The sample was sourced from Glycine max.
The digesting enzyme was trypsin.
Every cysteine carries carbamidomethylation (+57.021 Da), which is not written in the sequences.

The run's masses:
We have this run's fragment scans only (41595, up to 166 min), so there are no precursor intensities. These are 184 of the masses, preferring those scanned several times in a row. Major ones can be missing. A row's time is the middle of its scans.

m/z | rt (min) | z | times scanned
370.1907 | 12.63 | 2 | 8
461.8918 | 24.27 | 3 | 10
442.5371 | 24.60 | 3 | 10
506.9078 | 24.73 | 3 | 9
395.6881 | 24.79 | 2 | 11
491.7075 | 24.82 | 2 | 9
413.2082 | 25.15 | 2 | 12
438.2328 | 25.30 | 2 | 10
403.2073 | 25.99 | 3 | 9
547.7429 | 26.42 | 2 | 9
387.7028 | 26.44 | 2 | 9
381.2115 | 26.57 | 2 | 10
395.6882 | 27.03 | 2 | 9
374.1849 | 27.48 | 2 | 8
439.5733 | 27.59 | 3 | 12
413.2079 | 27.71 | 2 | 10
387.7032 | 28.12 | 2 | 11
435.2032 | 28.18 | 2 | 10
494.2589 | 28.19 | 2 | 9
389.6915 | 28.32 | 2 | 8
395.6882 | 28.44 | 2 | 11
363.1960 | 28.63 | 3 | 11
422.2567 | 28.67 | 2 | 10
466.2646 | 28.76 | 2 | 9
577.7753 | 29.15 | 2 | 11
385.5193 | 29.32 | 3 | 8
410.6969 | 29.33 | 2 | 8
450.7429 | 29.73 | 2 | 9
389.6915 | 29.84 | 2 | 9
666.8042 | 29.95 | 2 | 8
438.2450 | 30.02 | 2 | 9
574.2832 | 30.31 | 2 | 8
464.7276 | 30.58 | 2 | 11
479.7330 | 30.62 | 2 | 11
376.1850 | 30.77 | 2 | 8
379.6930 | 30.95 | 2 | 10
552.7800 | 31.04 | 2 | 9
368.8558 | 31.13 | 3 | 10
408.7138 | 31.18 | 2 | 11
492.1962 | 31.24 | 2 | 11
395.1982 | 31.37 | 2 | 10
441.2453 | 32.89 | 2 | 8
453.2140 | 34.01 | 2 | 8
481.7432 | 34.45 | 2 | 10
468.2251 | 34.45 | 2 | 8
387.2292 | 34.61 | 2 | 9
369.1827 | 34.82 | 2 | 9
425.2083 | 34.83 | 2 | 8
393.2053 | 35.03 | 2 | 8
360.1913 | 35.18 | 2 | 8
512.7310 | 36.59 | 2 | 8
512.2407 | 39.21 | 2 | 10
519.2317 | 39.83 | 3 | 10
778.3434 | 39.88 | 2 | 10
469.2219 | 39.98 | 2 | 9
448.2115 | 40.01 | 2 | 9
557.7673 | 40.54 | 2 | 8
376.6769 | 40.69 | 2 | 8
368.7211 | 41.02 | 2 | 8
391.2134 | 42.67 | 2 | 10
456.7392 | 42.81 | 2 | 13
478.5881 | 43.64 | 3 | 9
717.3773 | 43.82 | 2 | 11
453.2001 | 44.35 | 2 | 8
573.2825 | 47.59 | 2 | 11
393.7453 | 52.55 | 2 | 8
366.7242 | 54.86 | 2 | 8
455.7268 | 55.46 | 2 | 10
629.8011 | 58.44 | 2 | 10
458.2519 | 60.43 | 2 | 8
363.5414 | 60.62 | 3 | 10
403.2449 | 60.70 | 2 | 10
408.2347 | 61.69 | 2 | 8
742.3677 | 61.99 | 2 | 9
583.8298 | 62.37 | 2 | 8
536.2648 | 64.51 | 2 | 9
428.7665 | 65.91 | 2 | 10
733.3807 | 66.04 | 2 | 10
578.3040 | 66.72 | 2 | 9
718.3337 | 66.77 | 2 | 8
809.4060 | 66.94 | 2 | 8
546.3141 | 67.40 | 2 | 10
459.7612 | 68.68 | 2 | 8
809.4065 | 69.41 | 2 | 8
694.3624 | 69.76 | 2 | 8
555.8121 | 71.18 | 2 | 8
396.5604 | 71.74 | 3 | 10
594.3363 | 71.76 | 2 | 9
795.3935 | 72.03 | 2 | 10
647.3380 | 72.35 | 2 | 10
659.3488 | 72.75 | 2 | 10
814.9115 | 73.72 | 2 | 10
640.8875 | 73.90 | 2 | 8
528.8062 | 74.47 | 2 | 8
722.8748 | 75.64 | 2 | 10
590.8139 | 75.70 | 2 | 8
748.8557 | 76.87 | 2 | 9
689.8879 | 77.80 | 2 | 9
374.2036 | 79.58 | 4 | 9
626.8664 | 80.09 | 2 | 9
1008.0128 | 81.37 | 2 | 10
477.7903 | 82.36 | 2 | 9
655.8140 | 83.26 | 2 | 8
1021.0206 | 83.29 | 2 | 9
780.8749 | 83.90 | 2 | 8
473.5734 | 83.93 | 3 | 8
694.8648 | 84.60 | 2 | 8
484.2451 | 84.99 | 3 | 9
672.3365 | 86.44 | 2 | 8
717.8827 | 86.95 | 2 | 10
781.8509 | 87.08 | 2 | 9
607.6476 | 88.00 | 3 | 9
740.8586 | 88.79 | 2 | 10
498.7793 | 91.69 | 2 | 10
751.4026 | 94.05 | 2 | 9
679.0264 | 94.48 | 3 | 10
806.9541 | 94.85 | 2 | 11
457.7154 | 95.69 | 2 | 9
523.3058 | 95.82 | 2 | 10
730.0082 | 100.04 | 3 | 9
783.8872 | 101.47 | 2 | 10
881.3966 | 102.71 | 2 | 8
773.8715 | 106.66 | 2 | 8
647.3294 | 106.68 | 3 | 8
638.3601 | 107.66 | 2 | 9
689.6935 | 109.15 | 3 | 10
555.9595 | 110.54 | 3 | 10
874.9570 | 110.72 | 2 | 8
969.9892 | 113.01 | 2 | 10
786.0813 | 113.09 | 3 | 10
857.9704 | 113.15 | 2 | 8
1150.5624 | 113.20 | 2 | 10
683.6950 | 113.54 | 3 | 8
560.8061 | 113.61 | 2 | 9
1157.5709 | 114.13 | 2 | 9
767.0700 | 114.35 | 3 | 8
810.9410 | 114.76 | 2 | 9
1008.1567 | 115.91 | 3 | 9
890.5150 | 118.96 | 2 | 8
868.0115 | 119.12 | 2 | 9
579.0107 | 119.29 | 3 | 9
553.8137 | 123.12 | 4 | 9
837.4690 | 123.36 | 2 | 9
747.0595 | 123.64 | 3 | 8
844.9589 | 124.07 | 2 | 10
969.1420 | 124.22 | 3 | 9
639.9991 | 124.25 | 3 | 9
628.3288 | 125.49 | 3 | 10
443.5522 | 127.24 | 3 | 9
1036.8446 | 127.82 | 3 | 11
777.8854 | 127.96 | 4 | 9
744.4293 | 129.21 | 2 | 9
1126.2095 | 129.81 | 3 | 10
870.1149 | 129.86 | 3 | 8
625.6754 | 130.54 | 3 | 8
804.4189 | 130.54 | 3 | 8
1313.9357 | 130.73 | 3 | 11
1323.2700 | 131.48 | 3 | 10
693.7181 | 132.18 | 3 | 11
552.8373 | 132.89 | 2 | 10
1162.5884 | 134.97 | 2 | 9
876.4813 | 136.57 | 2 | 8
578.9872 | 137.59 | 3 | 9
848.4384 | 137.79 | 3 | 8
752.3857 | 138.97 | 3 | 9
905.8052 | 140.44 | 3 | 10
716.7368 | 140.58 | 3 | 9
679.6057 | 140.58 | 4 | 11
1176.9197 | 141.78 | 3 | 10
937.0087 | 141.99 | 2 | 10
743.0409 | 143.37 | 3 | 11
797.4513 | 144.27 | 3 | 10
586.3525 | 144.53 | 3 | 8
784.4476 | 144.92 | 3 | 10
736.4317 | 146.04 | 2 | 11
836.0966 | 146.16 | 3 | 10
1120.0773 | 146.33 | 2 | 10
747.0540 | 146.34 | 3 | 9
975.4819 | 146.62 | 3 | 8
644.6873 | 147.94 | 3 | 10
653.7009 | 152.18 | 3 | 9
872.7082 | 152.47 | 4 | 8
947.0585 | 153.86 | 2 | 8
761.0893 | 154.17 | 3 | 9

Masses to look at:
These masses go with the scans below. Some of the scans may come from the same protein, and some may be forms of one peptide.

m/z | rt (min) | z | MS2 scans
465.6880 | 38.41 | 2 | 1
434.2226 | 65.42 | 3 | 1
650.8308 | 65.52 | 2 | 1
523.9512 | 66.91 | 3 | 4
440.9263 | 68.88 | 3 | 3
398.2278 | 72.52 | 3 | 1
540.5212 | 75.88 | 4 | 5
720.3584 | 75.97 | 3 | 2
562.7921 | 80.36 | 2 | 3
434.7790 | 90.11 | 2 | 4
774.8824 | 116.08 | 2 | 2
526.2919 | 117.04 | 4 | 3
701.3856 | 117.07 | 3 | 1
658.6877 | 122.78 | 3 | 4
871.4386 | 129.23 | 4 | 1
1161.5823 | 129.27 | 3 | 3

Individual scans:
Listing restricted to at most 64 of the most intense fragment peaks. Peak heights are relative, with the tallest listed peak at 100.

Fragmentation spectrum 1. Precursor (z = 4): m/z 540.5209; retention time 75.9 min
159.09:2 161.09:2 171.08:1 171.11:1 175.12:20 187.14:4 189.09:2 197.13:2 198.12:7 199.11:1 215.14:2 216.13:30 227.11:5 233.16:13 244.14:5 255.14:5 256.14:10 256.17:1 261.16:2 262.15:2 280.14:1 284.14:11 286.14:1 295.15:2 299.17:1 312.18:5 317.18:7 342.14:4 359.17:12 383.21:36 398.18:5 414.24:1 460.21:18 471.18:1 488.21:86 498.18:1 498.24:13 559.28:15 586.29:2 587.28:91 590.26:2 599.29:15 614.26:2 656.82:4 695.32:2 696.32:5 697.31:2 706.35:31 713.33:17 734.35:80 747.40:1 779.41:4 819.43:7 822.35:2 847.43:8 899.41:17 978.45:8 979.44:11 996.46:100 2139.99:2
Proposed peptide: SRDEVFITSKPWNTDAHR (0.99)
Fragment matches:
159.09 2 immonium W
161.09 2 int. TS-CO
171.08 1 int. TS-H2O
171.11 1 unknown
175.12 20 y1
187.14 4 int. IT-CO
189.09 2 int. TS
197.13 2 int. IT-H2O
198.12 7 int. SK-H2O
199.11 1 unknown
215.14 2 int. IT
216.13 30 int. SK
227.11 5 b2-NH3
233.16 13 int. FI-CO
244.14 5 b2
255.14 5 unknown
256.14 10 int. PW-CO
256.17 1 unknown
261.16 2 int. FI
262.15 2 unknown
280.14 1 unknown
284.14 11 int. PW
286.14 1 unknown
295.15 2 y2-NH3
299.17 1 int. TSK-H2O
312.18 5 y2
317.18 7 int. TSK
342.14 4 b3-NH3
359.17 12 b3
383.21 36 y3
398.18 5 int. PWN
414.24 1 unknown
460.21 18 a4
471.18 1 b4-NH3
488.21 86 b4
498.18 1 unknown
498.24 13 y4
559.28 15 a5
586.29 2 unknown
587.28 91 b5
590.26 2 unknown
599.29 15 y5
614.26 2 int. PWNTD
656.82 4 y11++
695.32 2 y6-H2O
696.32 5 unknown
697.31 2 unknown
706.35 31 a6
713.33 17 y6
734.35 80 b6
747.40 1 unknown
779.41 4 unknown
819.43 7 a7
822.35 2 unknown
847.43 8 b7
899.41 17 y7
978.45 8 y8-H2O
979.44 11 y8-NH3
996.46 100 y8
2139.99 2 unknown

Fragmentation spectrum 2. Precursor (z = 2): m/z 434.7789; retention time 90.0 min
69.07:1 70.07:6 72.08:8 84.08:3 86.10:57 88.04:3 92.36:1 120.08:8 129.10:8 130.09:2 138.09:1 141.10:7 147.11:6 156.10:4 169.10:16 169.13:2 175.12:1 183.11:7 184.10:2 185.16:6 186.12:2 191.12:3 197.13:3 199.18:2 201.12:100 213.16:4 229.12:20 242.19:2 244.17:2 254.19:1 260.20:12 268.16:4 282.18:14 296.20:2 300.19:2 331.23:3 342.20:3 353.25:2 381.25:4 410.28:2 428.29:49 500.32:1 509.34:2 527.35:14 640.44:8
Proposed peptide: DLIVPALK (0.99)
Fragment matches:
69.07 1 unknown
70.07 6 immonium P
72.08 8 immonium V
84.08 3 immonium K-NH3
86.10 57 immonium L/I
88.04 3 a1
92.36 1 unknown
120.08 8 unknown
129.10 8 y1-H2O
130.09 2 y1-NH3
138.09 1 unknown
141.10 7 int. PA-CO
147.11 6 y1
156.10 4 unknown
169.10 16 int. PA
169.13 2 int. VP-CO
175.12 1 unknown
183.11 7 unknown
184.10 2 unknown
185.16 6 int. IV-CO
186.12 2 unknown
191.12 3 unknown
197.13 3 int. VP
199.18 2 unknown
201.12 100 a2
213.16 4 int. IV
229.12 20 b2
242.19 2 y2-H2O
244.17 2 unknown
254.19 1 unknown
260.20 12 y2
268.16 4 int. VPA
282.18 14 int. PAL
296.20 2 unknown
300.19 2 unknown
331.23 3 y3
342.20 3 b3
353.25 2 unknown
381.25 4 int. IVPA
410.28 2 y4-H2O
428.29 49 y4
500.32 1 unknown
509.34 2 unknown
527.35 14 y5
640.44 8 y6

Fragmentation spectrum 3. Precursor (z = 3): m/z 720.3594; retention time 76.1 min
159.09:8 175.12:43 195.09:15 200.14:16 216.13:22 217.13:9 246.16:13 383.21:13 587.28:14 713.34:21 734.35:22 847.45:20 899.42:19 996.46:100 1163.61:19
Same neutral mass as scan 1, at another charge and at about the same time. The peaks in common include that scan's b5, b6, y1, y3, y6, y7 and y8.
Proposed peptide: SRDEVFITSKPWNTDAHR (0.90)
Fragment matches:
159.09 8 immonium W
175.12 43 y1
195.09 15 unknown
200.14 16 unknown
216.13 22 int. SK
217.13 9 unknown
246.16 13 unknown
383.21 13 y3
587.28 14 b5
713.34 21 y6
734.35 22 b6
847.45 20 unknown
899.42 19 y7
996.46 100 y8
1163.61 19 b10

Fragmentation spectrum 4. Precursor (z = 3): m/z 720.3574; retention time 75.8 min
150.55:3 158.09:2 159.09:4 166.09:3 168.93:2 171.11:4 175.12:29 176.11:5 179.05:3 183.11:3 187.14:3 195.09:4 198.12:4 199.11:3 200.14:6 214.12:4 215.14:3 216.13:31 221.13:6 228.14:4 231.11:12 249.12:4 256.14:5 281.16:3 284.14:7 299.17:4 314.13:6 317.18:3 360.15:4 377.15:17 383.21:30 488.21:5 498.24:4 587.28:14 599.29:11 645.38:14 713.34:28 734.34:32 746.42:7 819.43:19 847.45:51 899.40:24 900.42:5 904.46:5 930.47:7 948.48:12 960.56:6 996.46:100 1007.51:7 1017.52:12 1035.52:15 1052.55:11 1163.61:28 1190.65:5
Same neutral mass as scan 1, at another charge and at about the same time. The peaks in common include that scan's b6, y1, y3, y4, y5, y6, y7 and y8.
Proposed peptide: SRDEVFITSKPWNTDAHR (0.99)
Fragment matches:
150.55 3 unknown
158.09 2 y1-NH3
159.09 4 immonium W
166.09 3 unknown
168.93 2 unknown
171.11 4 unknown
175.12 29 y1
176.11 5 unknown
179.05 3 unknown
183.11 3 unknown
187.14 3 int. IT-CO
195.09 4 unknown
198.12 4 int. SK-H2O
199.11 3 unknown
200.14 6 unknown
214.12 4 unknown
215.14 3 int. IT
216.13 31 int. SK
221.13 6 unknown
228.14 4 unknown
231.11 12 unknown
249.12 4 unknown
256.14 5 int. PW-CO
281.16 3 unknown
284.14 7 int. PW
299.17 4 int. TSK-H2O
314.13 6 unknown
317.18 3 int. TSK
360.15 4 unknown
377.15 17 unknown
383.21 30 y3
488.21 5 b4
498.24 4 y4
587.28 14 b5
599.29 11 y5
645.38 14 unknown
713.34 28 y6
734.34 32 b6
746.42 7 unknown
819.43 19 unknown
847.45 51 unknown
899.40 24 y7
900.42 5 unknown
904.46 5 unknown
930.47 7 b8-H2O
948.48 12 b8
960.56 6 unknown
996.46 100 y8
1007.51 7 a9
1017.52 12 unknown
1035.52 15 b9
1052.55 11 unknown
1163.61 28 b10
1190.65 5 unknown

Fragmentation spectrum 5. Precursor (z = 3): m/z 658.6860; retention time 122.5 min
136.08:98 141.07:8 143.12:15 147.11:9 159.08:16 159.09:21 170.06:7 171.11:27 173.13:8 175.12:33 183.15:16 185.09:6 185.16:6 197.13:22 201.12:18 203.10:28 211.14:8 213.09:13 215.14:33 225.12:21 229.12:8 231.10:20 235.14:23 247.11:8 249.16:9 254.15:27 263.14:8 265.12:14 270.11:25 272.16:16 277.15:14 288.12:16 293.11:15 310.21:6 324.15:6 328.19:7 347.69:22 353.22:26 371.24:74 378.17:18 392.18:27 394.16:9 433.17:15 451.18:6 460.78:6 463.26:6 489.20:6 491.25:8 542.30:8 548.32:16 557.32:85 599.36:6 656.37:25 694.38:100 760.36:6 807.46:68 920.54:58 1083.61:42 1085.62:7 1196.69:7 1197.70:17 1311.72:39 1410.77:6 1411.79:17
Proposed peptide: LGTEYVDLYLIHWPVR (0.99)
Fragment matches:
136.08 98 immonium Y
141.07 8 int. GT-H2O
143.12 15 a2
147.11 9 unknown
159.08 16 int. GT
159.09 21 immonium W
170.06 7 unknown
171.11 27 b2
173.13 8 unknown
175.12 33 y1
183.15 16 unknown
185.09 6 unknown
185.16 6 unknown
197.13 22 int. PV
201.12 18 int. DL-CO
203.10 28 int. TE-CO
211.14 8 unknown
213.09 13 int. TE-H2O
215.14 33 unknown
225.12 21 unknown
229.12 8 int. DL
231.10 20 int. TE
235.14 23 int. YV-CO
247.11 8 unknown
249.16 9 int. LY-CO
254.15 27 b3-H2O
263.14 8 int. YV
265.12 14 int. EY-CO
270.11 25 int. GTE-H2O
272.16 16 b3
277.15 14 int. LY
288.12 16 int. GTE
293.11 15 int. EY
310.21 6 unknown
324.15 6 int. HW
328.19 7 int. VDL
347.69 22 y5++
353.22 26 unknown
371.24 74 y3
378.17 18 int. YVD
392.18 27 int. EYV
394.16 9 int. TEY
433.17 15 unknown
451.18 6 int. GTEY
460.78 6 y7++
463.26 6 unknown
489.20 6 unknown
491.25 8 int. YVDL
542.30 8 y8++
548.32 16 unknown
557.32 85 y4
599.36 6 unknown
656.37 25 y10++
694.38 100 y5
760.36 6 b7-H2O
807.46 68 y6
920.54 58 y7
1083.61 42 y8
1085.62 7 unknown
1196.69 7 y9
1197.70 17 unknown
1311.72 39 y10
1410.77 6 unknown
1411.79 17 unknown

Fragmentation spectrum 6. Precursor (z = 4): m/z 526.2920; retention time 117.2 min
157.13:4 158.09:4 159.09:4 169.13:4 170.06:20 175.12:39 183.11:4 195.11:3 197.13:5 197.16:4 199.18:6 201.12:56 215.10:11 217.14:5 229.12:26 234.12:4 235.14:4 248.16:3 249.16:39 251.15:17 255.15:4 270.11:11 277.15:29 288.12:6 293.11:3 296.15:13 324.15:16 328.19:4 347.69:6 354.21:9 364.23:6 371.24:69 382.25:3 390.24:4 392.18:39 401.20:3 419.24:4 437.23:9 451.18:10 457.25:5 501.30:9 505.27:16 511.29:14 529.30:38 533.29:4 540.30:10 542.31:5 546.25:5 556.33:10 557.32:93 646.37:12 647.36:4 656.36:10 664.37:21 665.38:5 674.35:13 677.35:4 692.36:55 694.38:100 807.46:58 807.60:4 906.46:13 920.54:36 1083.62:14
Relative to scan 5, this peptide measures about 128.10 Da heavier. The peaks in common include scan 5's y4, y5, y5++, y6, y7, y8, y8++ and y10++.
Proposed peptide: KLGTEYVDLYLIHWPVR (0.99)
Fragment matches:
157.13 4 unknown
158.09 4 y1-NH3
159.09 4 immonium W
169.13 4 int. PV-CO
170.06 20 unknown
175.12 39 y1
183.11 4 unknown
195.11 3 unknown
197.13 5 int. PV
197.16 4 unknown
199.18 6 unknown
201.12 56 int. DL-CO
215.10 11 int. VD
217.14 5 unknown
229.12 26 int. DL
234.12 4 unknown
235.14 4 unknown
248.16 3 unknown
249.16 39 int. LY-CO
251.15 17 int. IH
255.15 4 unknown
270.11 11 int. GTE-H2O
277.15 29 int. LY
288.12 6 int. GTE
293.11 3 int. EY
296.15 13 int. HW-CO
324.15 16 int. HW
328.19 4 int. VDL
347.69 6 y5++
354.21 9 y3-NH3
364.23 6 int. LIH
371.24 69 y3
382.25 3 b4-H2O
390.24 4 int. LYL
392.18 39 int. EYV
401.20 3 int. LGTE
419.24 4 unknown
437.23 9 int. IHW
451.18 10 int. GTEY
457.25 5 unknown
501.30 9 a5
505.27 16 int. DLYL
511.29 14 b5-H2O
529.30 38 b5
533.29 4 unknown
540.30 10 unknown
542.31 5 y8++
546.25 5 unknown
556.33 10 unknown
557.32 93 y4
646.37 12 unknown
647.36 4 unknown
656.36 10 y10++
664.37 21 a6
665.38 5 unknown
674.35 13 b6-H2O
677.35 4 y5-NH3
692.36 55 b6
694.38 100 y5
807.46 58 y6
807.60 4 unknown
906.46 13 b8
920.54 36 y7
1083.62 14 y8

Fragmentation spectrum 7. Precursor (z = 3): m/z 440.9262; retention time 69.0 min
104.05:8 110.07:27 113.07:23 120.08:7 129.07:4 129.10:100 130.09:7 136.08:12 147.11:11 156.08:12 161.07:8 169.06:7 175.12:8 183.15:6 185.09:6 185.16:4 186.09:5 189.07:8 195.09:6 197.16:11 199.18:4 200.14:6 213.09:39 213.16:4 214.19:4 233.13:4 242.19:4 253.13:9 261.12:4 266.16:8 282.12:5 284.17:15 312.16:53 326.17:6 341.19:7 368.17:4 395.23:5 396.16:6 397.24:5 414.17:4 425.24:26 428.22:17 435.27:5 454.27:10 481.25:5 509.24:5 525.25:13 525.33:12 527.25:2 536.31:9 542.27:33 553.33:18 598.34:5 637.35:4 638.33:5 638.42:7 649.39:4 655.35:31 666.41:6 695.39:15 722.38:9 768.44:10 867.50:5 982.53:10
Proposed peptide: KIPDVLLNSGHK (0.99)
Fragment matches:
104.05 8 unknown
110.07 27 immonium H
113.07 23 unknown
120.08 7 unknown
129.07 4 unknown
129.10 100 y1-H2O
130.09 7 y1-NH3
136.08 12 unknown
147.11 11 y1
156.08 12 unknown
161.07 8 unknown
169.06 7 unknown
175.12 8 unknown
183.15 6 unknown
185.09 6 unknown
185.16 4 unknown
186.09 5 unknown
189.07 8 unknown
195.09 6 unknown
197.16 11 unknown
199.18 4 unknown
200.14 6 unknown
213.09 39 unknown
213.16 4 unknown
214.19 4 a2
233.13 4 unknown
242.19 4 b2
253.13 9 unknown
261.12 4 unknown
266.16 8 y2-H2O
282.12 5 int. SGH
284.17 15 y2
312.16 53 int. PDV
326.17 6 int. IPD
341.19 7 y3
368.17 4 unknown
395.23 5 unknown
396.16 6 int. NSGH
397.24 5 unknown
414.17 4 unknown
425.24 26 int. IPDV
428.22 17 y4
435.27 5 unknown
454.27 10 b4
481.25 5 unknown
509.24 5 unknown
525.25 13 y5-NH3
525.33 12 unknown
527.25 2 unknown
536.31 9 b5-NH3
542.27 33 y5
553.33 18 b5
598.34 5 unknown
637.35 4 y6-H2O
638.33 5 y6-NH3
638.42 7 a6
649.39 4 b6-NH3
655.35 31 y6
666.41 6 b6
695.39 15 unknown
722.38 9 unknown
768.44 10 y7
867.50 5 y8
982.53 10 y9

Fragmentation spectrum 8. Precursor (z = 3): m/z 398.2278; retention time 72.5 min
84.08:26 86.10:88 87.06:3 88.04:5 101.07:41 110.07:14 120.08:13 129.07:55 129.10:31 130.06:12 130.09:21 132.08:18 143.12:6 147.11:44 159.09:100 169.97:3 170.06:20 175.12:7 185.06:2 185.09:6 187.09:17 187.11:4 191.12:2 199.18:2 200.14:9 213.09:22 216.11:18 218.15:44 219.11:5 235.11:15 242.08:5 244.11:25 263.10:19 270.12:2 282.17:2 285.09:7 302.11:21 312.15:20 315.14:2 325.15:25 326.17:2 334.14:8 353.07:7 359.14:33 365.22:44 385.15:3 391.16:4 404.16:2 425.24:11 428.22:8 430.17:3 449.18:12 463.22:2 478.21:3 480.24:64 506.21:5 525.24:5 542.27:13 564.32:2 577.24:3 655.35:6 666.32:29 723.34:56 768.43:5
Relative to scan 7, this peptide measures about 128.10 Da lighter. Recurring here: scan 7's y1, y4, y5, y6 and y7. Shifted by that mass: that scan's b4 to 326.17 (b3 here), b5 to 425.24 (b4 here).
Proposed peptide: IPDVLLNSGHK (0.99)
Fragment matches:
84.08 26 immonium K-NH3
86.10 88 immonium L/I
87.06 3 immonium N
88.04 5 immonium D
101.07 41 unknown
110.07 14 immonium H
120.08 13 unknown
129.07 55 unknown
129.10 31 y1-H2O
130.06 12 unknown
130.09 21 y1-NH3
132.08 18 unknown
143.12 6 unknown
147.11 44 y1
159.09 100 unknown
169.97 3 unknown
170.06 20 unknown
175.12 7 unknown
185.06 2 unknown
185.09 6 unknown
187.09 17 unknown
187.11 4 unknown
191.12 2 unknown
199.18 2 unknown
200.14 9 unknown
213.09 22 unknown
216.11 18 unknown
218.15 44 unknown
219.11 5 unknown
235.11 15 unknown
242.08 5 unknown
244.11 25 unknown
263.10 19 unknown
270.12 2 unknown
282.17 2 unknown
285.09 7 unknown
302.11 21 unknown
312.15 20 unknown
315.14 2 unknown
325.15 25 unknown
326.17 2 b3
334.14 8 unknown
353.07 7 unknown
359.14 33 unknown
365.22 44 unknown
385.15 3 unknown
391.16 4 unknown
404.16 2 unknown
425.24 11 b4
428.22 8 y4
430.17 3 unknown
449.18 12 unknown
463.22 2 unknown
478.21 3 unknown
480.24 64 unknown
506.21 5 unknown
525.24 5 y5-NH3
542.27 13 y5
564.32 2 unknown
577.24 3 unknown
655.35 6 y6
666.32 29 unknown
723.34 56 unknown
768.43 5 y7
Apparently also in the isolation window: AGWDFAK [z=2] - b2 129.07 | y2 218.15 | b3 315.14 | y3 365.22 | b4 430.17 | y4 480.24 | b5 577.24 | y5 666.32 | y6 723.34

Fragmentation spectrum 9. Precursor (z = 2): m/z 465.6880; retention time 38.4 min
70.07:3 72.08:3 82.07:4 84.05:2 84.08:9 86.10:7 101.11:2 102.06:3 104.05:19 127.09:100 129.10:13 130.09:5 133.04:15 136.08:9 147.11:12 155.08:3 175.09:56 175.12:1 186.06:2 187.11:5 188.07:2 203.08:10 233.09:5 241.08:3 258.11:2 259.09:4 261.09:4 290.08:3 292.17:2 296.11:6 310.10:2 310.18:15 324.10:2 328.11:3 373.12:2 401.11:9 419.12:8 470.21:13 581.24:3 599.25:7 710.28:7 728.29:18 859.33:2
Proposed peptide: AMEECYK (0.99)
Fragment matches:
70.07 3 unknown
72.08 3 unknown
82.07 4 unknown
84.05 2 immonium E-H2O
84.08 9 immonium K-NH3
86.10 7 unknown
101.11 2 immonium K
102.06 3 immonium E
104.05 19 immonium M
127.09 100 unknown
129.10 13 y1-H2O
130.09 5 y1-NH3
133.04 15 immonium C(cam)
136.08 9 immonium Y
147.11 12 y1
155.08 3 unknown
175.09 56 a2
175.12 1 unknown
186.06 2 unknown
187.11 5 unknown
188.07 2 unknown
203.08 10 b2
233.09 5 int. ME-CO
241.08 3 int. EE-H2O
258.11 2 unknown
259.09 4 int. EE
261.09 4 int. ME
290.08 3 int. EC
292.17 2 y2-H2O
296.11 6 int. CY-CO
310.10 2 unknown
310.18 15 y2
324.10 2 int. CY
328.11 3 unknown
373.12 2 unknown
401.11 9 int. EEC-H2O
419.12 8 int. EEC
470.21 13 y3
581.24 3 y4-H2O
599.25 7 y4
710.28 7 y5-H2O
728.29 18 y5
859.33 2 y6

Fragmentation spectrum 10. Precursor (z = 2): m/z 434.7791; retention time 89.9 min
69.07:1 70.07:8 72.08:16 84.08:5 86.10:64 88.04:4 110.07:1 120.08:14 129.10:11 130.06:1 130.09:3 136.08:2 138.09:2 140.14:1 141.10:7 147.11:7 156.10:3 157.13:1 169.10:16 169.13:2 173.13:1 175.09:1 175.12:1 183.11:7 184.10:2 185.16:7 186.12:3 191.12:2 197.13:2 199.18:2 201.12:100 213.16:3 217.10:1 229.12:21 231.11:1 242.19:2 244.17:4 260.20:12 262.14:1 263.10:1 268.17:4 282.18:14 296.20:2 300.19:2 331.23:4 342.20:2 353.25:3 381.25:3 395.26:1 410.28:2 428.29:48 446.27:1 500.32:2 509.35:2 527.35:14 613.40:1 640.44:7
The same precursor as scan 2 and at about the same time. Recurring here: that scan's b2, b3, y1, y2, y3, y4, y5 and y6.
Proposed peptide: DLIVPALK (0.99)
Fragment matches:
69.07 1 unknown
70.07 8 immonium P
72.08 16 immonium V
84.08 5 immonium K-NH3
86.10 64 immonium L/I
88.04 4 a1
110.07 1 unknown
120.08 14 unknown
129.10 11 y1-H2O
130.06 1 unknown
130.09 3 y1-NH3
136.08 2 unknown
138.09 2 unknown
140.14 1 unknown
141.10 7 int. PA-CO
147.11 7 y1
156.10 3 unknown
157.13 1 unknown
169.10 16 int. PA
169.13 2 int. VP-CO
173.13 1 unknown
175.09 1 unknown
175.12 1 unknown
183.11 7 unknown
184.10 2 unknown
185.16 7 int. IV-CO
186.12 3 unknown
191.12 2 unknown
197.13 2 int. VP
199.18 2 unknown
201.12 100 a2
213.16 3 int. IV
217.10 1 unknown
229.12 21 b2
231.11 1 unknown
242.19 2 y2-H2O
244.17 4 unknown
260.20 12 y2
262.14 1 unknown
263.10 1 unknown
268.17 4 int. VPA
282.18 14 int. PAL
296.20 2 unknown
300.19 2 unknown
331.23 4 y3
342.20 2 b3
353.25 3 unknown
381.25 3 int. IVPA
395.26 1 unknown
410.28 2 y4-H2O
428.29 48 y4
446.27 1 unknown
500.32 2 unknown
509.35 2 unknown
527.35 14 y5
613.40 1 unknown
640.44 7 y6

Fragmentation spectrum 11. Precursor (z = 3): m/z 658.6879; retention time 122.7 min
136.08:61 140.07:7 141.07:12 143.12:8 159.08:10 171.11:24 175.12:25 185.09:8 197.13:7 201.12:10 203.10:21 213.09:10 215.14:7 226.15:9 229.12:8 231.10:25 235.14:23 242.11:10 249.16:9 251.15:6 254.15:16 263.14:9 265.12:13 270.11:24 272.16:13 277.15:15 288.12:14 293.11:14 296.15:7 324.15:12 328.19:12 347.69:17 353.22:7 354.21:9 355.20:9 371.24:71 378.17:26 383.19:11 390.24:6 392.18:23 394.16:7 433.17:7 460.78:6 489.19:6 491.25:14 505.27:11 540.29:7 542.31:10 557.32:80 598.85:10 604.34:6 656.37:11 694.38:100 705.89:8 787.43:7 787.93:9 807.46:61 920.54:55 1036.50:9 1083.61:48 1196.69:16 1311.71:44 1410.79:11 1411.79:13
Same precursor as scan 5 and at about the same time. The peaks in common include that scan's y6, y7, y7++, y8, y8++, y9, y10 and y10++.
Proposed peptide: LGTEYVDLYLIHWPVR (0.99)
Fragment matches:
136.08 61 immonium Y
140.07 7 unknown
141.07 12 int. GT-H2O
143.12 8 a2
159.08 10 int. GT
171.11 24 b2
175.12 25 y1
185.09 8 unknown
197.13 7 int. PV
201.12 10 int. DL-CO
203.10 21 int. TE-CO
213.09 10 int. TE-H2O
215.14 7 unknown
226.15 9 unknown
229.12 8 int. DL
231.10 25 int. TE
235.14 23 int. YV-CO
242.11 10 unknown
249.16 9 int. LY-CO
251.15 6 int. IH
254.15 16 b3-H2O
263.14 9 int. YV
265.12 13 int. EY-CO
270.11 24 int. GTE-H2O
272.16 13 b3
277.15 15 int. LY
288.12 14 int. GTE
293.11 14 int. EY
296.15 7 int. HW-CO
324.15 12 int. HW
328.19 12 int. VDL
347.69 17 y5++
353.22 7 unknown
354.21 9 y3-NH3
355.20 9 unknown
371.24 71 y3
378.17 26 int. YVD
383.19 11 b4-H2O
390.24 6 int. LYL
392.18 23 int. EYV
394.16 7 int. TEY
433.17 7 unknown
460.78 6 y7++
489.19 6 unknown
491.25 14 int. YVDL
505.27 11 int. DLYL
540.29 7 y4-NH3
542.31 10 y8++
557.32 80 y4
598.85 10 y9++
604.34 6 unknown
656.37 11 y10++
694.38 100 y5
705.89 8 y11++
787.43 7 y12++
787.93 9 y12++ iso1
807.46 61 y6
920.54 55 y7
1036.50 9 b9-H2O
1083.61 48 y8
1196.69 16 y9
1311.71 44 y10
1410.79 11 y11
1411.79 13 y11 iso1

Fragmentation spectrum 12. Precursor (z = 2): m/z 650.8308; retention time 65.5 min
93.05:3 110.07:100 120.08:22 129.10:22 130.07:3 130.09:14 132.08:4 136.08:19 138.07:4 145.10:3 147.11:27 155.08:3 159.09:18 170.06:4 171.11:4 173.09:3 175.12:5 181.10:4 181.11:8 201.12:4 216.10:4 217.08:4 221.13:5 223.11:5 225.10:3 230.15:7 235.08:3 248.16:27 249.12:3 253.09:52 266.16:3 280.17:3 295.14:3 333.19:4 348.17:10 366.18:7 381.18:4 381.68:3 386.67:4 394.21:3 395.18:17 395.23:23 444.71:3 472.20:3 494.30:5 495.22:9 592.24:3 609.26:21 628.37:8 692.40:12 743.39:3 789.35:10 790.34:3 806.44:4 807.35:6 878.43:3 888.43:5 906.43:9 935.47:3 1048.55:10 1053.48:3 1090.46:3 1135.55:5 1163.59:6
Proposed peptide: HDLENPTVFTK (0.99)
Fragment matches:
93.05 3 unknown
110.07 100 immonium H
120.08 22 immonium F
129.10 22 y1-H2O
130.07 3 unknown
130.09 14 y1-NH3
132.08 4 unknown
136.08 19 unknown
138.07 4 unknown
145.10 3 unknown
147.11 27 y1
155.08 3 unknown
159.09 18 unknown
170.06 4 unknown
171.11 4 unknown
173.09 3 unknown
175.12 5 unknown
181.10 4 unknown
181.11 8 unknown
201.12 4 int. TV
216.10 4 unknown
217.08 4 unknown
221.13 5 int. FT-CO
223.11 5 unknown
225.10 3 a2
230.15 7 y2-H2O
235.08 3 b2-H2O
248.16 27 y2
249.12 3 int. FT
253.09 52 b2
266.16 3 unknown
280.17 3 unknown
295.14 3 unknown
333.19 4 unknown
348.17 10 b3-H2O
366.18 7 b3
381.18 4 unknown
381.68 3 unknown
386.67 4 unknown
394.21 3 unknown
395.18 17 b7-H2O++
395.23 23 y3
444.71 3 b8-H2O++
472.20 3 int. DLEN
494.30 5 y4
495.22 9 b4
592.24 3 b5-NH3
609.26 21 b5
628.37 8 unknown
692.40 12 y6
743.39 3 unknown
789.35 10 b7-H2O
790.34 3 b7-NH3
806.44 4 y7
807.35 6 unknown
878.43 3 a8
888.43 5 b8-H2O
906.43 9 b8
935.47 3 y8
1048.55 10 unknown
1053.48 3 unknown
1090.46 3 unknown
1135.55 5 unknown
1163.59 6 y10

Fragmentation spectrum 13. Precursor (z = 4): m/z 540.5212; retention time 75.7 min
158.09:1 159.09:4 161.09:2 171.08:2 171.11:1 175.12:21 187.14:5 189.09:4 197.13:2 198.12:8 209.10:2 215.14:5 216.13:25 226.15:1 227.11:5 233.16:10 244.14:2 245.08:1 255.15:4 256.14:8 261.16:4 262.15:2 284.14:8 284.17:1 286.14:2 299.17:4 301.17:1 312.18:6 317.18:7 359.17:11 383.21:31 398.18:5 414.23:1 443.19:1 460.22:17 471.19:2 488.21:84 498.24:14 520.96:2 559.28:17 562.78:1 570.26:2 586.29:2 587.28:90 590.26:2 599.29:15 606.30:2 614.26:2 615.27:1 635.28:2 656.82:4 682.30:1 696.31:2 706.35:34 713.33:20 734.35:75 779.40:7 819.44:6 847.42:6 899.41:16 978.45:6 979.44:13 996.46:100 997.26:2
Same neutral mass as scan 3, in a different charge state and at about the same time. Shared peaks include that scan's b5, b6, y1, y3, y6, y7 and y8.
Proposed peptide: SRDEVFITSKPWNTDAHR (0.99)
Fragment matches:
158.09 1 y1-NH3
159.09 4 immonium W
161.09 2 int. TS-CO
171.08 2 int. TS-H2O
171.11 1 unknown
175.12 21 y1
187.14 5 int. IT-CO
189.09 4 int. TS
197.13 2 int. IT-H2O
198.12 8 int. SK-H2O
209.10 2 int. AH
215.14 5 int. IT
216.13 25 int. SK
226.15 1 int. KP
227.11 5 b2-NH3
233.16 10 int. FI-CO
244.14 2 b2
245.08 1 int. DE
255.15 4 unknown
256.14 8 unknown
261.16 4 int. FI
262.15 2 unknown
284.14 8 unknown
284.17 1 unknown
286.14 2 unknown
299.17 4 int. TSK-H2O
301.17 1 unknown
312.18 6 y2
317.18 7 int. TSK
359.17 11 b3
383.21 31 y3
398.18 5 int. PWN
414.23 1 int. TSKP
443.19 1 unknown
460.22 17 a4
471.19 2 b4-NH3
488.21 84 b4
498.24 14 y4
520.96 2 unknown
559.28 17 a5
562.78 1 y9++
570.26 2 b5-NH3
586.29 2 unknown
587.28 90 b5
590.26 2 unknown
599.29 15 y5
606.30 2 y10++
614.26 2 int. PWNTD
615.27 1 unknown
635.28 2 unknown
656.82 4 y11++
682.30 1 unknown
696.31 2 y6-NH3
706.35 34 a6
713.33 20 y6
734.35 75 b6
779.40 7 unknown
819.44 6 a7
847.42 6 b7
899.41 16 y7
978.45 6 y8-H2O
979.44 13 y8-NH3
996.46 100 y8
997.26 2 unknown

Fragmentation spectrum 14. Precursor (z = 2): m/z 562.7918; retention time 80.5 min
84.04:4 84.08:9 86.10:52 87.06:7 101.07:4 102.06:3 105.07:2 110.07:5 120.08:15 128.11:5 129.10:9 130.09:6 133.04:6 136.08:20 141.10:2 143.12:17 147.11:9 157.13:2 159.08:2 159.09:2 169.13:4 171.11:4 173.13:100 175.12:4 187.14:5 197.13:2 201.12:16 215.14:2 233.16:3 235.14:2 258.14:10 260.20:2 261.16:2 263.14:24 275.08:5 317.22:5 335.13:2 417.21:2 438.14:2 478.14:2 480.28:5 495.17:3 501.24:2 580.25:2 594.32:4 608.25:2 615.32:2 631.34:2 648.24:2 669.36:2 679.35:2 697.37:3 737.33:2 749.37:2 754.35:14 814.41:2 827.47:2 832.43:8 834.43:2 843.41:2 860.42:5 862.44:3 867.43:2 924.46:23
Proposed peptide: SIGICNYGIK (0.99)
Fragment matches:
84.04 4 unknown
84.08 9 immonium K-NH3
86.10 52 immonium L/I
87.06 7 immonium N
101.07 4 unknown
102.06 3 unknown
105.07 2 unknown
110.07 5 unknown
120.08 15 unknown
128.11 5 unknown
129.10 9 y1-H2O
130.09 6 y1-NH3
133.04 6 immonium C(cam)
136.08 20 immonium Y
141.10 2 unknown
143.12 17 int. IG-CO
147.11 9 y1
157.13 2 unknown
159.08 2 unknown
159.09 2 unknown
169.13 4 unknown
171.11 4 int. IG
173.13 100 a2
175.12 4 unknown
187.14 5 unknown
197.13 2 unknown
201.12 16 b2
215.14 2 unknown
233.16 3 unknown
235.14 2 unknown
258.14 10 b3
260.20 2 y2
261.16 2 unknown
263.14 24 unknown
275.08 5 int. CN
317.22 5 y3
335.13 2 int. NYG
417.21 2 unknown
438.14 2 int. CNY
478.14 2 unknown
480.28 5 y4
495.17 3 int. CNYG
501.24 2 unknown
580.25 2 unknown
594.32 4 y5
608.25 2 unknown
615.32 2 unknown
631.34 2 unknown
648.24 2 unknown
669.36 2 unknown
679.35 2 unknown
697.37 3 unknown
737.33 2 y6-NH3
749.37 2 unknown
754.35 14 y6
814.41 2 unknown
827.47 2 unknown
832.43 8 unknown
834.43 2 unknown
843.41 2 unknown
860.42 5 unknown
862.44 3 unknown
867.43 2 unknown
924.46 23 y8

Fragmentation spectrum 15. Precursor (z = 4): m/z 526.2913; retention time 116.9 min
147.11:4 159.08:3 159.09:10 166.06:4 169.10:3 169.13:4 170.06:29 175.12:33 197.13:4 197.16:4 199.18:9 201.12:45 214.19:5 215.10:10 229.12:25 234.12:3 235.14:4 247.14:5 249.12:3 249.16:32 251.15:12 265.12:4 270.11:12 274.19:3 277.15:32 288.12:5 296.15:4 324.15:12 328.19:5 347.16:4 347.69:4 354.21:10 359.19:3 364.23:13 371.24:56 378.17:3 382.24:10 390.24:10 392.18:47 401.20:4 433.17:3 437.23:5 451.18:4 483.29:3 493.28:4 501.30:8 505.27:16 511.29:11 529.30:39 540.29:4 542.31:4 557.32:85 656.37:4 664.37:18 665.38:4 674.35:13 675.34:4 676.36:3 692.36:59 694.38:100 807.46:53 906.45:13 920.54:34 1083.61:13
The same precursor as scan 6 and at about the same time. The peaks in common include that scan's y4, y5, y5++, y6, y7, y8, y8++ and y10++.
Proposed peptide: KLGTEYVDLYLIHWPVR (0.99)
Fragment matches:
147.11 4 unknown
159.08 3 int. GT
159.09 10 immonium W
166.06 4 unknown
169.10 3 unknown
169.13 4 int. PV-CO
170.06 29 unknown
175.12 33 y1
197.13 4 int. PV
197.16 4 unknown
199.18 9 unknown
201.12 45 int. DL-CO
214.19 5 a2
215.10 10 int. VD
229.12 25 int. DL
234.12 3 unknown
235.14 4 unknown
247.14 5 unknown
249.12 3 unknown
249.16 32 int. LY-CO
251.15 12 int. IH
265.12 4 unknown
270.11 12 int. GTE-H2O
274.19 3 y2
277.15 32 int. LY
288.12 5 int. GTE
296.15 4 int. HW-CO
324.15 12 int. HW
328.19 5 int. VDL
347.16 4 unknown
347.69 4 y5++
354.21 10 y3-NH3
359.19 3 unknown
364.23 13 int. LIH
371.24 56 y3
378.17 3 unknown
382.24 10 b4-H2O
390.24 10 int. LYL
392.18 47 int. EYV
401.20 4 int. LGTE
433.17 3 unknown
437.23 5 int. IHW
451.18 4 int. GTEY
483.29 3 unknown
493.28 4 unknown
501.30 8 a5
505.27 16 int. DLYL
511.29 11 b5-H2O
529.30 39 b5
540.29 4 y4-NH3
542.31 4 y8++
557.32 85 y4
656.37 4 y10++
664.37 18 a6
665.38 4 unknown
674.35 13 b6-H2O
675.34 4 unknown
676.36 3 unknown
692.36 59 b6
694.38 100 y5
807.46 53 y6
906.45 13 b8
920.54 34 y7
1083.61 13 y8

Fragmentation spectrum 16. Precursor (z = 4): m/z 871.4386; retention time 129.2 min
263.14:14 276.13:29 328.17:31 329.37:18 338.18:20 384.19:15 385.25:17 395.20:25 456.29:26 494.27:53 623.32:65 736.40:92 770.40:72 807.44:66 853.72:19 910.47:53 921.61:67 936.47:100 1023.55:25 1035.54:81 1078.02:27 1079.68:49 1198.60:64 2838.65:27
Proposed peptide: MPVIGMGTSVENRPSNETLASIYVEAIEVGYR (0.90)
Fragment matches:
263.14 14 int. YV
276.13 29 unknown
328.17 31 b3
329.37 18 unknown
338.18 20 y2
384.19 15 unknown
385.25 17 unknown
395.20 25 y3
456.29 26 unknown
494.27 53 y4
623.32 65 y5
736.40 92 y6
770.40 72 unknown
807.44 66 y7
853.72 19 unknown
910.47 53 unknown
921.61 67 unknown
936.47 100 y8
1023.55 25 unknown
1035.54 81 y9
1078.02 27 b21-NH3++
1079.68 49 unknown
1198.60 64 y10
2838.65 27 unknown

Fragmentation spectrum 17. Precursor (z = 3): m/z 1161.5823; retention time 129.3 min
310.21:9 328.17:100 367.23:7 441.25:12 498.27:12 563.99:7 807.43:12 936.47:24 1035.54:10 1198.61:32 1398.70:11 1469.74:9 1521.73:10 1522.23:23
Same neutral mass as scan 16, in a different charge state and at about the same time. The peaks in common include that scan's b3, y7, y8, y9 and y10.
Proposed peptide: MPVIGMGTSVENRPSNETLASIYVEAIEVGYR (0.90)
Fragment matches:
310.21 9 int. PVI
328.17 100 b3
367.23 7 int. PVIG
441.25 12 b4
498.27 12 b5
563.99 7 unknown
807.43 12 y7
936.47 24 y8
1035.54 10 y9
1198.61 32 y10
1398.70 11 y12
1469.74 9 b14
1521.73 10 y28++
1522.23 23 y28++ iso1

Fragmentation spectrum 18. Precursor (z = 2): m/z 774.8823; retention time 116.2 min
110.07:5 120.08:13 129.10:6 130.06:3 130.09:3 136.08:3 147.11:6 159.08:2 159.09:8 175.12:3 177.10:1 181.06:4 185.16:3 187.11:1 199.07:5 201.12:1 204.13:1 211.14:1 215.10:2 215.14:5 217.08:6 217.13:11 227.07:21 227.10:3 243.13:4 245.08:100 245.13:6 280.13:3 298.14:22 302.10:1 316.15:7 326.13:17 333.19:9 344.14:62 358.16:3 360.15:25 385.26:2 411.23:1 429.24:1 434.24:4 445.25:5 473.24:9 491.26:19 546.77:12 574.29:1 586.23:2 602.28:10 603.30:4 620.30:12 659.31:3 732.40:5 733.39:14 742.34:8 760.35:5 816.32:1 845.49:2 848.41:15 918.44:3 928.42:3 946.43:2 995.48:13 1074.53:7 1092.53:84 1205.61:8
Proposed peptide: EDVLPFDIEGTWK (0.99)
Fragment matches:
110.07 5 unknown
120.08 13 immonium F
129.10 6 y1-H2O
130.06 3 unknown
130.09 3 y1-NH3
136.08 3 unknown
147.11 6 y1
159.08 2 int. GT
159.09 8 immonium W
175.12 3 unknown
177.10 1 unknown
181.06 4 unknown
185.16 3 unknown
187.11 1 int. DV-CO
199.07 5 unknown
201.12 1 unknown
204.13 1 unknown
211.14 1 int. LP
215.10 2 int. DV
215.14 5 int. IE-CO
217.08 6 a2
217.13 11 int. PF-CO
227.07 21 b2-H2O
227.10 3 unknown
243.13 4 int. IE
245.08 100 b2
245.13 6 int. PF
280.13 3 unknown
298.14 22 unknown
302.10 1 unknown
316.15 7 a3
326.13 17 b3-H2O
333.19 9 y2
344.14 62 b3
358.16 3 int. DIE
360.15 25 int. PFD
385.26 2 unknown
411.23 1 unknown
429.24 1 unknown
434.24 4 y3
445.25 5 unknown
473.24 9 int. LPFD
491.26 19 y4
546.77 12 y9++
574.29 1 unknown
586.23 2 unknown
602.28 10 int. PFDIE
603.30 4 unknown
620.30 12 y5
659.31 3 int. PFDIEG
732.40 5 unknown
733.39 14 y6
742.34 8 unknown
760.35 5 unknown
816.32 1 unknown
845.49 2 unknown
848.41 15 y7
918.44 3 unknown
928.42 3 unknown
946.43 2 unknown
995.48 13 y8
1074.53 7 y9-H2O
1092.53 84 y9
1205.61 8 y10

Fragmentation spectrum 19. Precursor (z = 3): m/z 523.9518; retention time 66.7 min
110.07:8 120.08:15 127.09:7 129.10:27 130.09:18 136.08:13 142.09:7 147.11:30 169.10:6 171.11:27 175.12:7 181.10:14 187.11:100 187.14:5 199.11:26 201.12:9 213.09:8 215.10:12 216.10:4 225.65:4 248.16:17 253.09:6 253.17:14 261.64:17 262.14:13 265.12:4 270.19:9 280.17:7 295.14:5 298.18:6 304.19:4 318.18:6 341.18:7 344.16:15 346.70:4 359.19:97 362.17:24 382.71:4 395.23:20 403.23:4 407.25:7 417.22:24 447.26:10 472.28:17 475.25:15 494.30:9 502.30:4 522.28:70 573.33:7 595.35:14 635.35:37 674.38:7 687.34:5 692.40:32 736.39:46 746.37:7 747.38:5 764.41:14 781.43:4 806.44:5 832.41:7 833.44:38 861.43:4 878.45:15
Compared with scan 12, this peptide measures about 269.19 Da heavier. Recurring here: that scan's y1, y2, y3, y4, y6 and y7. Moved by the same mass: that scan's b2 to 522.28 (b4 here), b4 to 764.41 (b6 here), b5 to 878.45 (b7 here).
Proposed peptide: LRHDLENPTVFTK (0.99)
Fragment matches:
110.07 8 immonium H
120.08 15 immonium F
127.09 7 b2-NH3++
129.10 27 y1-H2O
130.09 18 y1-NH3
136.08 13 unknown
142.09 7 unknown
147.11 30 y1
169.10 6 unknown
171.11 27 unknown
175.12 7 unknown
181.10 14 unknown
187.11 100 unknown
187.14 5 unknown
199.11 26 unknown
201.12 9 unknown
213.09 8 unknown
215.10 12 unknown
216.10 4 unknown
225.65 4 unknown
248.16 17 y2
253.09 6 unknown
253.17 14 b2-NH3
261.64 17 b4++
262.14 13 unknown
265.12 4 unknown
270.19 9 b2
280.17 7 unknown
295.14 5 unknown
298.18 6 y5++
304.19 4 unknown
318.18 6 b5++
341.18 7 unknown
344.16 15 unknown
346.70 4 y6++
359.19 97 unknown
362.17 24 unknown
382.71 4 b6++
395.23 20 y3
403.23 4 unknown
407.25 7 b3
417.22 24 unknown
447.26 10 unknown
472.28 17 unknown
475.25 15 unknown
494.30 9 y4
502.30 4 unknown
522.28 70 b4
573.33 7 unknown
595.35 14 y5
635.35 37 unknown
674.38 7 unknown
687.34 5 unknown
692.40 32 y6
736.39 46 unknown
746.37 7 unknown
747.38 5 b6-NH3
764.41 14 b6
781.43 4 unknown
806.44 5 y7
832.41 7 unknown
833.44 38 unknown
861.43 4 unknown
878.45 15 b7
Apparently also in the isolation window: DVPTYLPDK [z=2] - b2 215.10 | y2 262.14 | y3 359.19 | y4 472.28 | y6 736.39 | y7 833.44

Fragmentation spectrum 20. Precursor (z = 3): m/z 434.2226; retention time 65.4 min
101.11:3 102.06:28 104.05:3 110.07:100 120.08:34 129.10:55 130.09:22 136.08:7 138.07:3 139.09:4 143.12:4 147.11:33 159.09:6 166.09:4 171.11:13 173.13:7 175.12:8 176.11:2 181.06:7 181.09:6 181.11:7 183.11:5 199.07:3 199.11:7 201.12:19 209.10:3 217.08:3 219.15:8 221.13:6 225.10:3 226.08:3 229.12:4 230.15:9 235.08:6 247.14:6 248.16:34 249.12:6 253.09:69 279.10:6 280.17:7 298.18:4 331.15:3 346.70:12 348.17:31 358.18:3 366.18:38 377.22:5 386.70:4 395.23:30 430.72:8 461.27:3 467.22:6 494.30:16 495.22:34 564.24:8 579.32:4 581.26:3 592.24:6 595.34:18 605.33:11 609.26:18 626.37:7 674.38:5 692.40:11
Same neutral mass as scan 12, at another charge and at about the same time. The peaks in common include scan 12's b3, b4, b5, y1, y2, y3, y4 and y6.
Proposed peptide: HDLENPTVFTK (0.99)
Fragment matches:
101.11 3 immonium K
102.06 28 immonium E
104.05 3 unknown
110.07 100 immonium H
120.08 34 immonium F
129.10 55 y1-H2O
130.09 22 y1-NH3
136.08 7 unknown
138.07 3 unknown
139.09 4 unknown
143.12 4 unknown
147.11 33 y1
159.09 6 unknown
166.09 4 unknown
171.11 13 int. PT-CO
173.13 7 int. TV-CO
175.12 8 unknown
176.11 2 unknown
181.06 7 unknown
181.09 6 unknown
181.11 7 unknown
183.11 5 int. TV-H2O
199.07 3 unknown
199.11 7 int. PT
201.12 19 int. TV
209.10 3 unknown
217.08 3 unknown
219.15 8 int. VF-CO
221.13 6 int. FT-CO
225.10 3 a2
226.08 3 unknown
229.12 4 int. DL
230.15 9 y2-H2O
235.08 6 b2-H2O
247.14 6 int. VF
248.16 34 y2
249.12 6 int. FT
253.09 69 b2
279.10 6 unknown
280.17 7 unknown
298.18 4 y5++
331.15 3 unknown
346.70 12 y6++
348.17 31 b3-H2O
358.18 3 unknown
366.18 38 b3
377.22 5 y3-H2O
386.70 4 unknown
395.23 30 y3
430.72 8 unknown
461.27 3 unknown
467.22 6 a4
494.30 16 y4
495.22 34 b4
564.24 8 unknown
579.32 4 unknown
581.26 3 a5
592.24 6 b5-NH3
595.34 18 y5
605.33 11 unknown
609.26 18 b5
626.37 7 unknown
674.38 5 y6-H2O
692.40 11 y6

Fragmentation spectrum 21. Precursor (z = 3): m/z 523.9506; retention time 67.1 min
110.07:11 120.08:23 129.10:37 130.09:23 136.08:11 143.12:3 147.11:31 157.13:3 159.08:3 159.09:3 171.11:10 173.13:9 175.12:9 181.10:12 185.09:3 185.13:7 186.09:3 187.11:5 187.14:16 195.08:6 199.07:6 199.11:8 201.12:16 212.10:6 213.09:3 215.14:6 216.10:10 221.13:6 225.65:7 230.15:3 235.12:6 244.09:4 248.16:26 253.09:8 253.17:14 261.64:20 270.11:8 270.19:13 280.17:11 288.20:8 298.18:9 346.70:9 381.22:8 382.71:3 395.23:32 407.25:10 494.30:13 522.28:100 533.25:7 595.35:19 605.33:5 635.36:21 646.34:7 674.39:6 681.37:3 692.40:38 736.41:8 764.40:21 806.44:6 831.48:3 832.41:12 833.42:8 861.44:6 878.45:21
The same precursor as scan 19 and at about the same time. Shared peaks include scan 19's y2, y3, y4, y5, y5++, y6, y6++ and y7.
Proposed peptide: LRHDLENPTVFTK (0.99)
Fragment matches:
110.07 11 immonium H
120.08 23 immonium F
129.10 37 y1-H2O
130.09 23 y1-NH3
136.08 11 unknown
143.12 3 unknown
147.11 31 y1
157.13 3 unknown
159.08 3 unknown
159.09 3 unknown
171.11 10 int. PT-CO
173.13 9 int. TV-CO
175.12 9 unknown
181.10 12 int. PT-H2O
185.09 3 unknown
185.13 7 unknown
186.09 3 unknown
187.11 5 unknown
187.14 16 unknown
195.08 6 unknown
199.07 6 unknown
199.11 8 int. PT
201.12 16 int. TV
212.10 6 int. NP
213.09 3 unknown
215.14 6 unknown
216.10 10 int. EN-CO
221.13 6 unknown
225.65 7 unknown
230.15 3 y2-H2O
235.12 6 unknown
244.09 4 int. EN
248.16 26 y2
253.09 8 int. HD
253.17 14 b2-NH3
261.64 20 b4++
270.11 8 unknown
270.19 13 b2
280.17 11 unknown
288.20 8 unknown
298.18 9 y5++
346.70 9 y6++
381.22 8 unknown
382.71 3 b6++
395.23 32 y3
407.25 10 b3
494.30 13 y4
522.28 100 b4
533.25 7 unknown
595.35 19 y5
605.33 5 unknown
635.36 21 b5
646.34 7 unknown
674.39 6 y6-H2O
681.37 3 unknown
692.40 38 y6
736.41 8 a6
764.40 21 b6
806.44 6 y7
831.48 3 unknown
832.41 12 unknown
833.42 8 unknown
861.44 6 unknown
878.45 21 b7

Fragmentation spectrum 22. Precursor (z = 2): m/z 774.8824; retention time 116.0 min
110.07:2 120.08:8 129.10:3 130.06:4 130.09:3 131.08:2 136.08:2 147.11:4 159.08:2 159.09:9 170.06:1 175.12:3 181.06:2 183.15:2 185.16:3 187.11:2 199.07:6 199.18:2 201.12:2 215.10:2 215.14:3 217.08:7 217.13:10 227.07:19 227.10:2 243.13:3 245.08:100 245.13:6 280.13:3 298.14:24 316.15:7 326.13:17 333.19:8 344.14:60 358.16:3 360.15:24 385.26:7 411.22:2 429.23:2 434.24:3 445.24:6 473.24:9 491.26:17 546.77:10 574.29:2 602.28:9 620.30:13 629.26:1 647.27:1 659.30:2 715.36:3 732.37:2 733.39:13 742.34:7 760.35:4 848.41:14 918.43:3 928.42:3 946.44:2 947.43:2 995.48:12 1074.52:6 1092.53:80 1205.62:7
Same precursor as scan 18 and at about the same time. Shared peaks include that scan's y4, y5, y6, y7, y8, y9, y9++ and y10.
Proposed peptide: EDVLPFDIEGTWK (0.99)
Fragment matches:
110.07 2 unknown
120.08 8 immonium F
129.10 3 y1-H2O
130.06 4 unknown
130.09 3 y1-NH3
131.08 2 int. GT-CO
136.08 2 unknown
147.11 4 y1
159.08 2 int. GT
159.09 9 immonium W
170.06 1 unknown
175.12 3 unknown
181.06 2 unknown
183.15 2 unknown
185.16 3 unknown
187.11 2 int. DV-CO
199.07 6 unknown
199.18 2 unknown
201.12 2 unknown
215.10 2 int. DV
215.14 3 int. IE-CO
217.08 7 a2
217.13 10 int. PF-CO
227.07 19 b2-H2O
227.10 2 unknown
243.13 3 int. IE
245.08 100 b2
245.13 6 int. PF
280.13 3 unknown
298.14 24 unknown
316.15 7 a3
326.13 17 b3-H2O
333.19 8 y2
344.14 60 b3
358.16 3 int. DIE
360.15 24 int. PFD
385.26 7 unknown
411.22 2 unknown
429.23 2 unknown
434.24 3 y3
445.24 6 unknown
473.24 9 int. LPFD
491.26 17 y4
546.77 10 y9++
574.29 2 unknown
602.28 9 int. PFDIE
620.30 13 y5
629.26 1 unknown
647.27 1 unknown
659.30 2 int. PFDIEG
715.36 3 unknown
732.37 2 unknown
733.39 13 y6
742.34 7 unknown
760.35 4 unknown
848.41 14 y7
918.43 3 unknown
928.42 3 unknown
946.44 2 unknown
947.43 2 unknown
995.48 12 y8
1074.52 6 y9-H2O
1092.53 80 y9
1205.62 7 y10

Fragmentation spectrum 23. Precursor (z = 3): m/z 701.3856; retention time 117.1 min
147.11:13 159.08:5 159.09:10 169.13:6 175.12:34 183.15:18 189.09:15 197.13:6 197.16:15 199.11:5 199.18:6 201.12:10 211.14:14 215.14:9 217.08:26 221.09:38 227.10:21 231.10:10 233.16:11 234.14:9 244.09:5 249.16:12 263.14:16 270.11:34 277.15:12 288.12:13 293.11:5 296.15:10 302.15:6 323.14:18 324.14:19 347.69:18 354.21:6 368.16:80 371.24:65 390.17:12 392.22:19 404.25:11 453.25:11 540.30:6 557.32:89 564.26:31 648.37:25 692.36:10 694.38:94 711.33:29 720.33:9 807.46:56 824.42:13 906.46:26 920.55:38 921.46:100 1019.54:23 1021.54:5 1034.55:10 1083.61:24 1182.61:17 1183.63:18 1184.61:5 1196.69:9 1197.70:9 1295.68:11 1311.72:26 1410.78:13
Same neutral mass as scan 15, at another charge and at about the same time. The peaks in common include that scan's y1, y3, y4, y5, y5++, y6, y7 and y8.
Proposed peptide: KLGTEYVDLYLIHWPVR (0.99)
Fragment matches:
147.11 13 unknown
159.08 5 int. GT
159.09 10 immonium W
169.13 6 int. PV-CO
175.12 34 y1
183.15 18 unknown
189.09 15 unknown
197.13 6 int. PV
197.16 15 unknown
199.11 5 unknown
199.18 6 unknown
201.12 10 unknown
211.14 14 unknown
215.14 9 unknown
217.08 26 unknown
221.09 38 unknown
227.10 21 unknown
231.10 10 int. TE
233.16 11 unknown
234.14 9 unknown
244.09 5 unknown
249.16 12 int. LY-CO
263.14 16 int. YV
270.11 34 int. GTE-H2O
277.15 12 int. LY
288.12 13 int. GTE
293.11 5 int. EY
296.15 10 int. HW-CO
302.15 6 unknown
323.14 18 unknown
324.14 19 int. HW
347.69 18 y5++
354.21 6 y3-NH3
368.16 80 unknown
371.24 65 y3
390.17 12 unknown
392.22 19 unknown
404.25 11 unknown
453.25 11 unknown
540.30 6 unknown
557.32 89 y4
564.26 31 unknown
648.37 25 unknown
692.36 10 b6
694.38 94 y5
711.33 29 unknown
720.33 9 unknown
807.46 56 y6
824.42 13 unknown
906.46 26 b8
920.55 38 y7
921.46 100 unknown
1019.54 23 b9
1021.54 5 unknown
1034.55 10 unknown
1083.61 24 y8
1182.61 17 b10
1183.63 18 unknown
1184.61 5 unknown
1196.69 9 y9
1197.70 9 y9 iso1
1295.68 11 b11
1311.72 26 y10
1410.78 13 y11

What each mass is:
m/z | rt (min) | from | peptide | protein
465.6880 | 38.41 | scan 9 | AMEECYK | CHR2
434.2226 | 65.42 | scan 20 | HDLENPTVFTK | CHR2
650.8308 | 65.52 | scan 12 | HDLENPTVFTK | CHR2
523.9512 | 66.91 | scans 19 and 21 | LRHDLENPTVFTK | CHR2
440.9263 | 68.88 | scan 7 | KIPDVLLNSGHK | CHR2
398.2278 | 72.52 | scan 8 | IPDVLLNSGHK | CHR2
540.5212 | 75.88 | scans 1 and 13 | SRDEVFITSKPWNTDAHR | CHR2
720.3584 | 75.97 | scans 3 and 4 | SRDEVFITSKPWNTDAHR | CHR2
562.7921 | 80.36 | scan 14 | SIGICNYGIK | CHR2
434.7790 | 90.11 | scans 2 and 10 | DLIVPALK | CHR2
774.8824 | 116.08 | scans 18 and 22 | EDVLPFDIEGTWK | CHR2
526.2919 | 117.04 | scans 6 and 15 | KLGTEYVDLYLIHWPVR | CHR2
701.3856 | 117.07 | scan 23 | KLGTEYVDLYLIHWPVR | CHR2
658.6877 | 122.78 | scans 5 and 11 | LGTEYVDLYLIHWPVR | CHR2
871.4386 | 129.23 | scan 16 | MPVIGMGTSVENRPSNETLASIYVEAIEVGYR | CHR2
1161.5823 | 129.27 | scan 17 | MPVIGMGTSVENRPSNETLASIYVEAIEVGYR | CHR2

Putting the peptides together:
- Scans 1, 2, 3, 4, 5, 6, 7, 8, 9, 10, 11, 12, 13, 14, 15, 16, 17, 18, 19, 20, 21, 22 and 23: 12 peptides of NADP-dependent oxidoreductase domain-containing protein (CHR2, I1MQN7). These scans cover residues 5-48, 77-102, 107-156 and 162-171 of its 322 residues.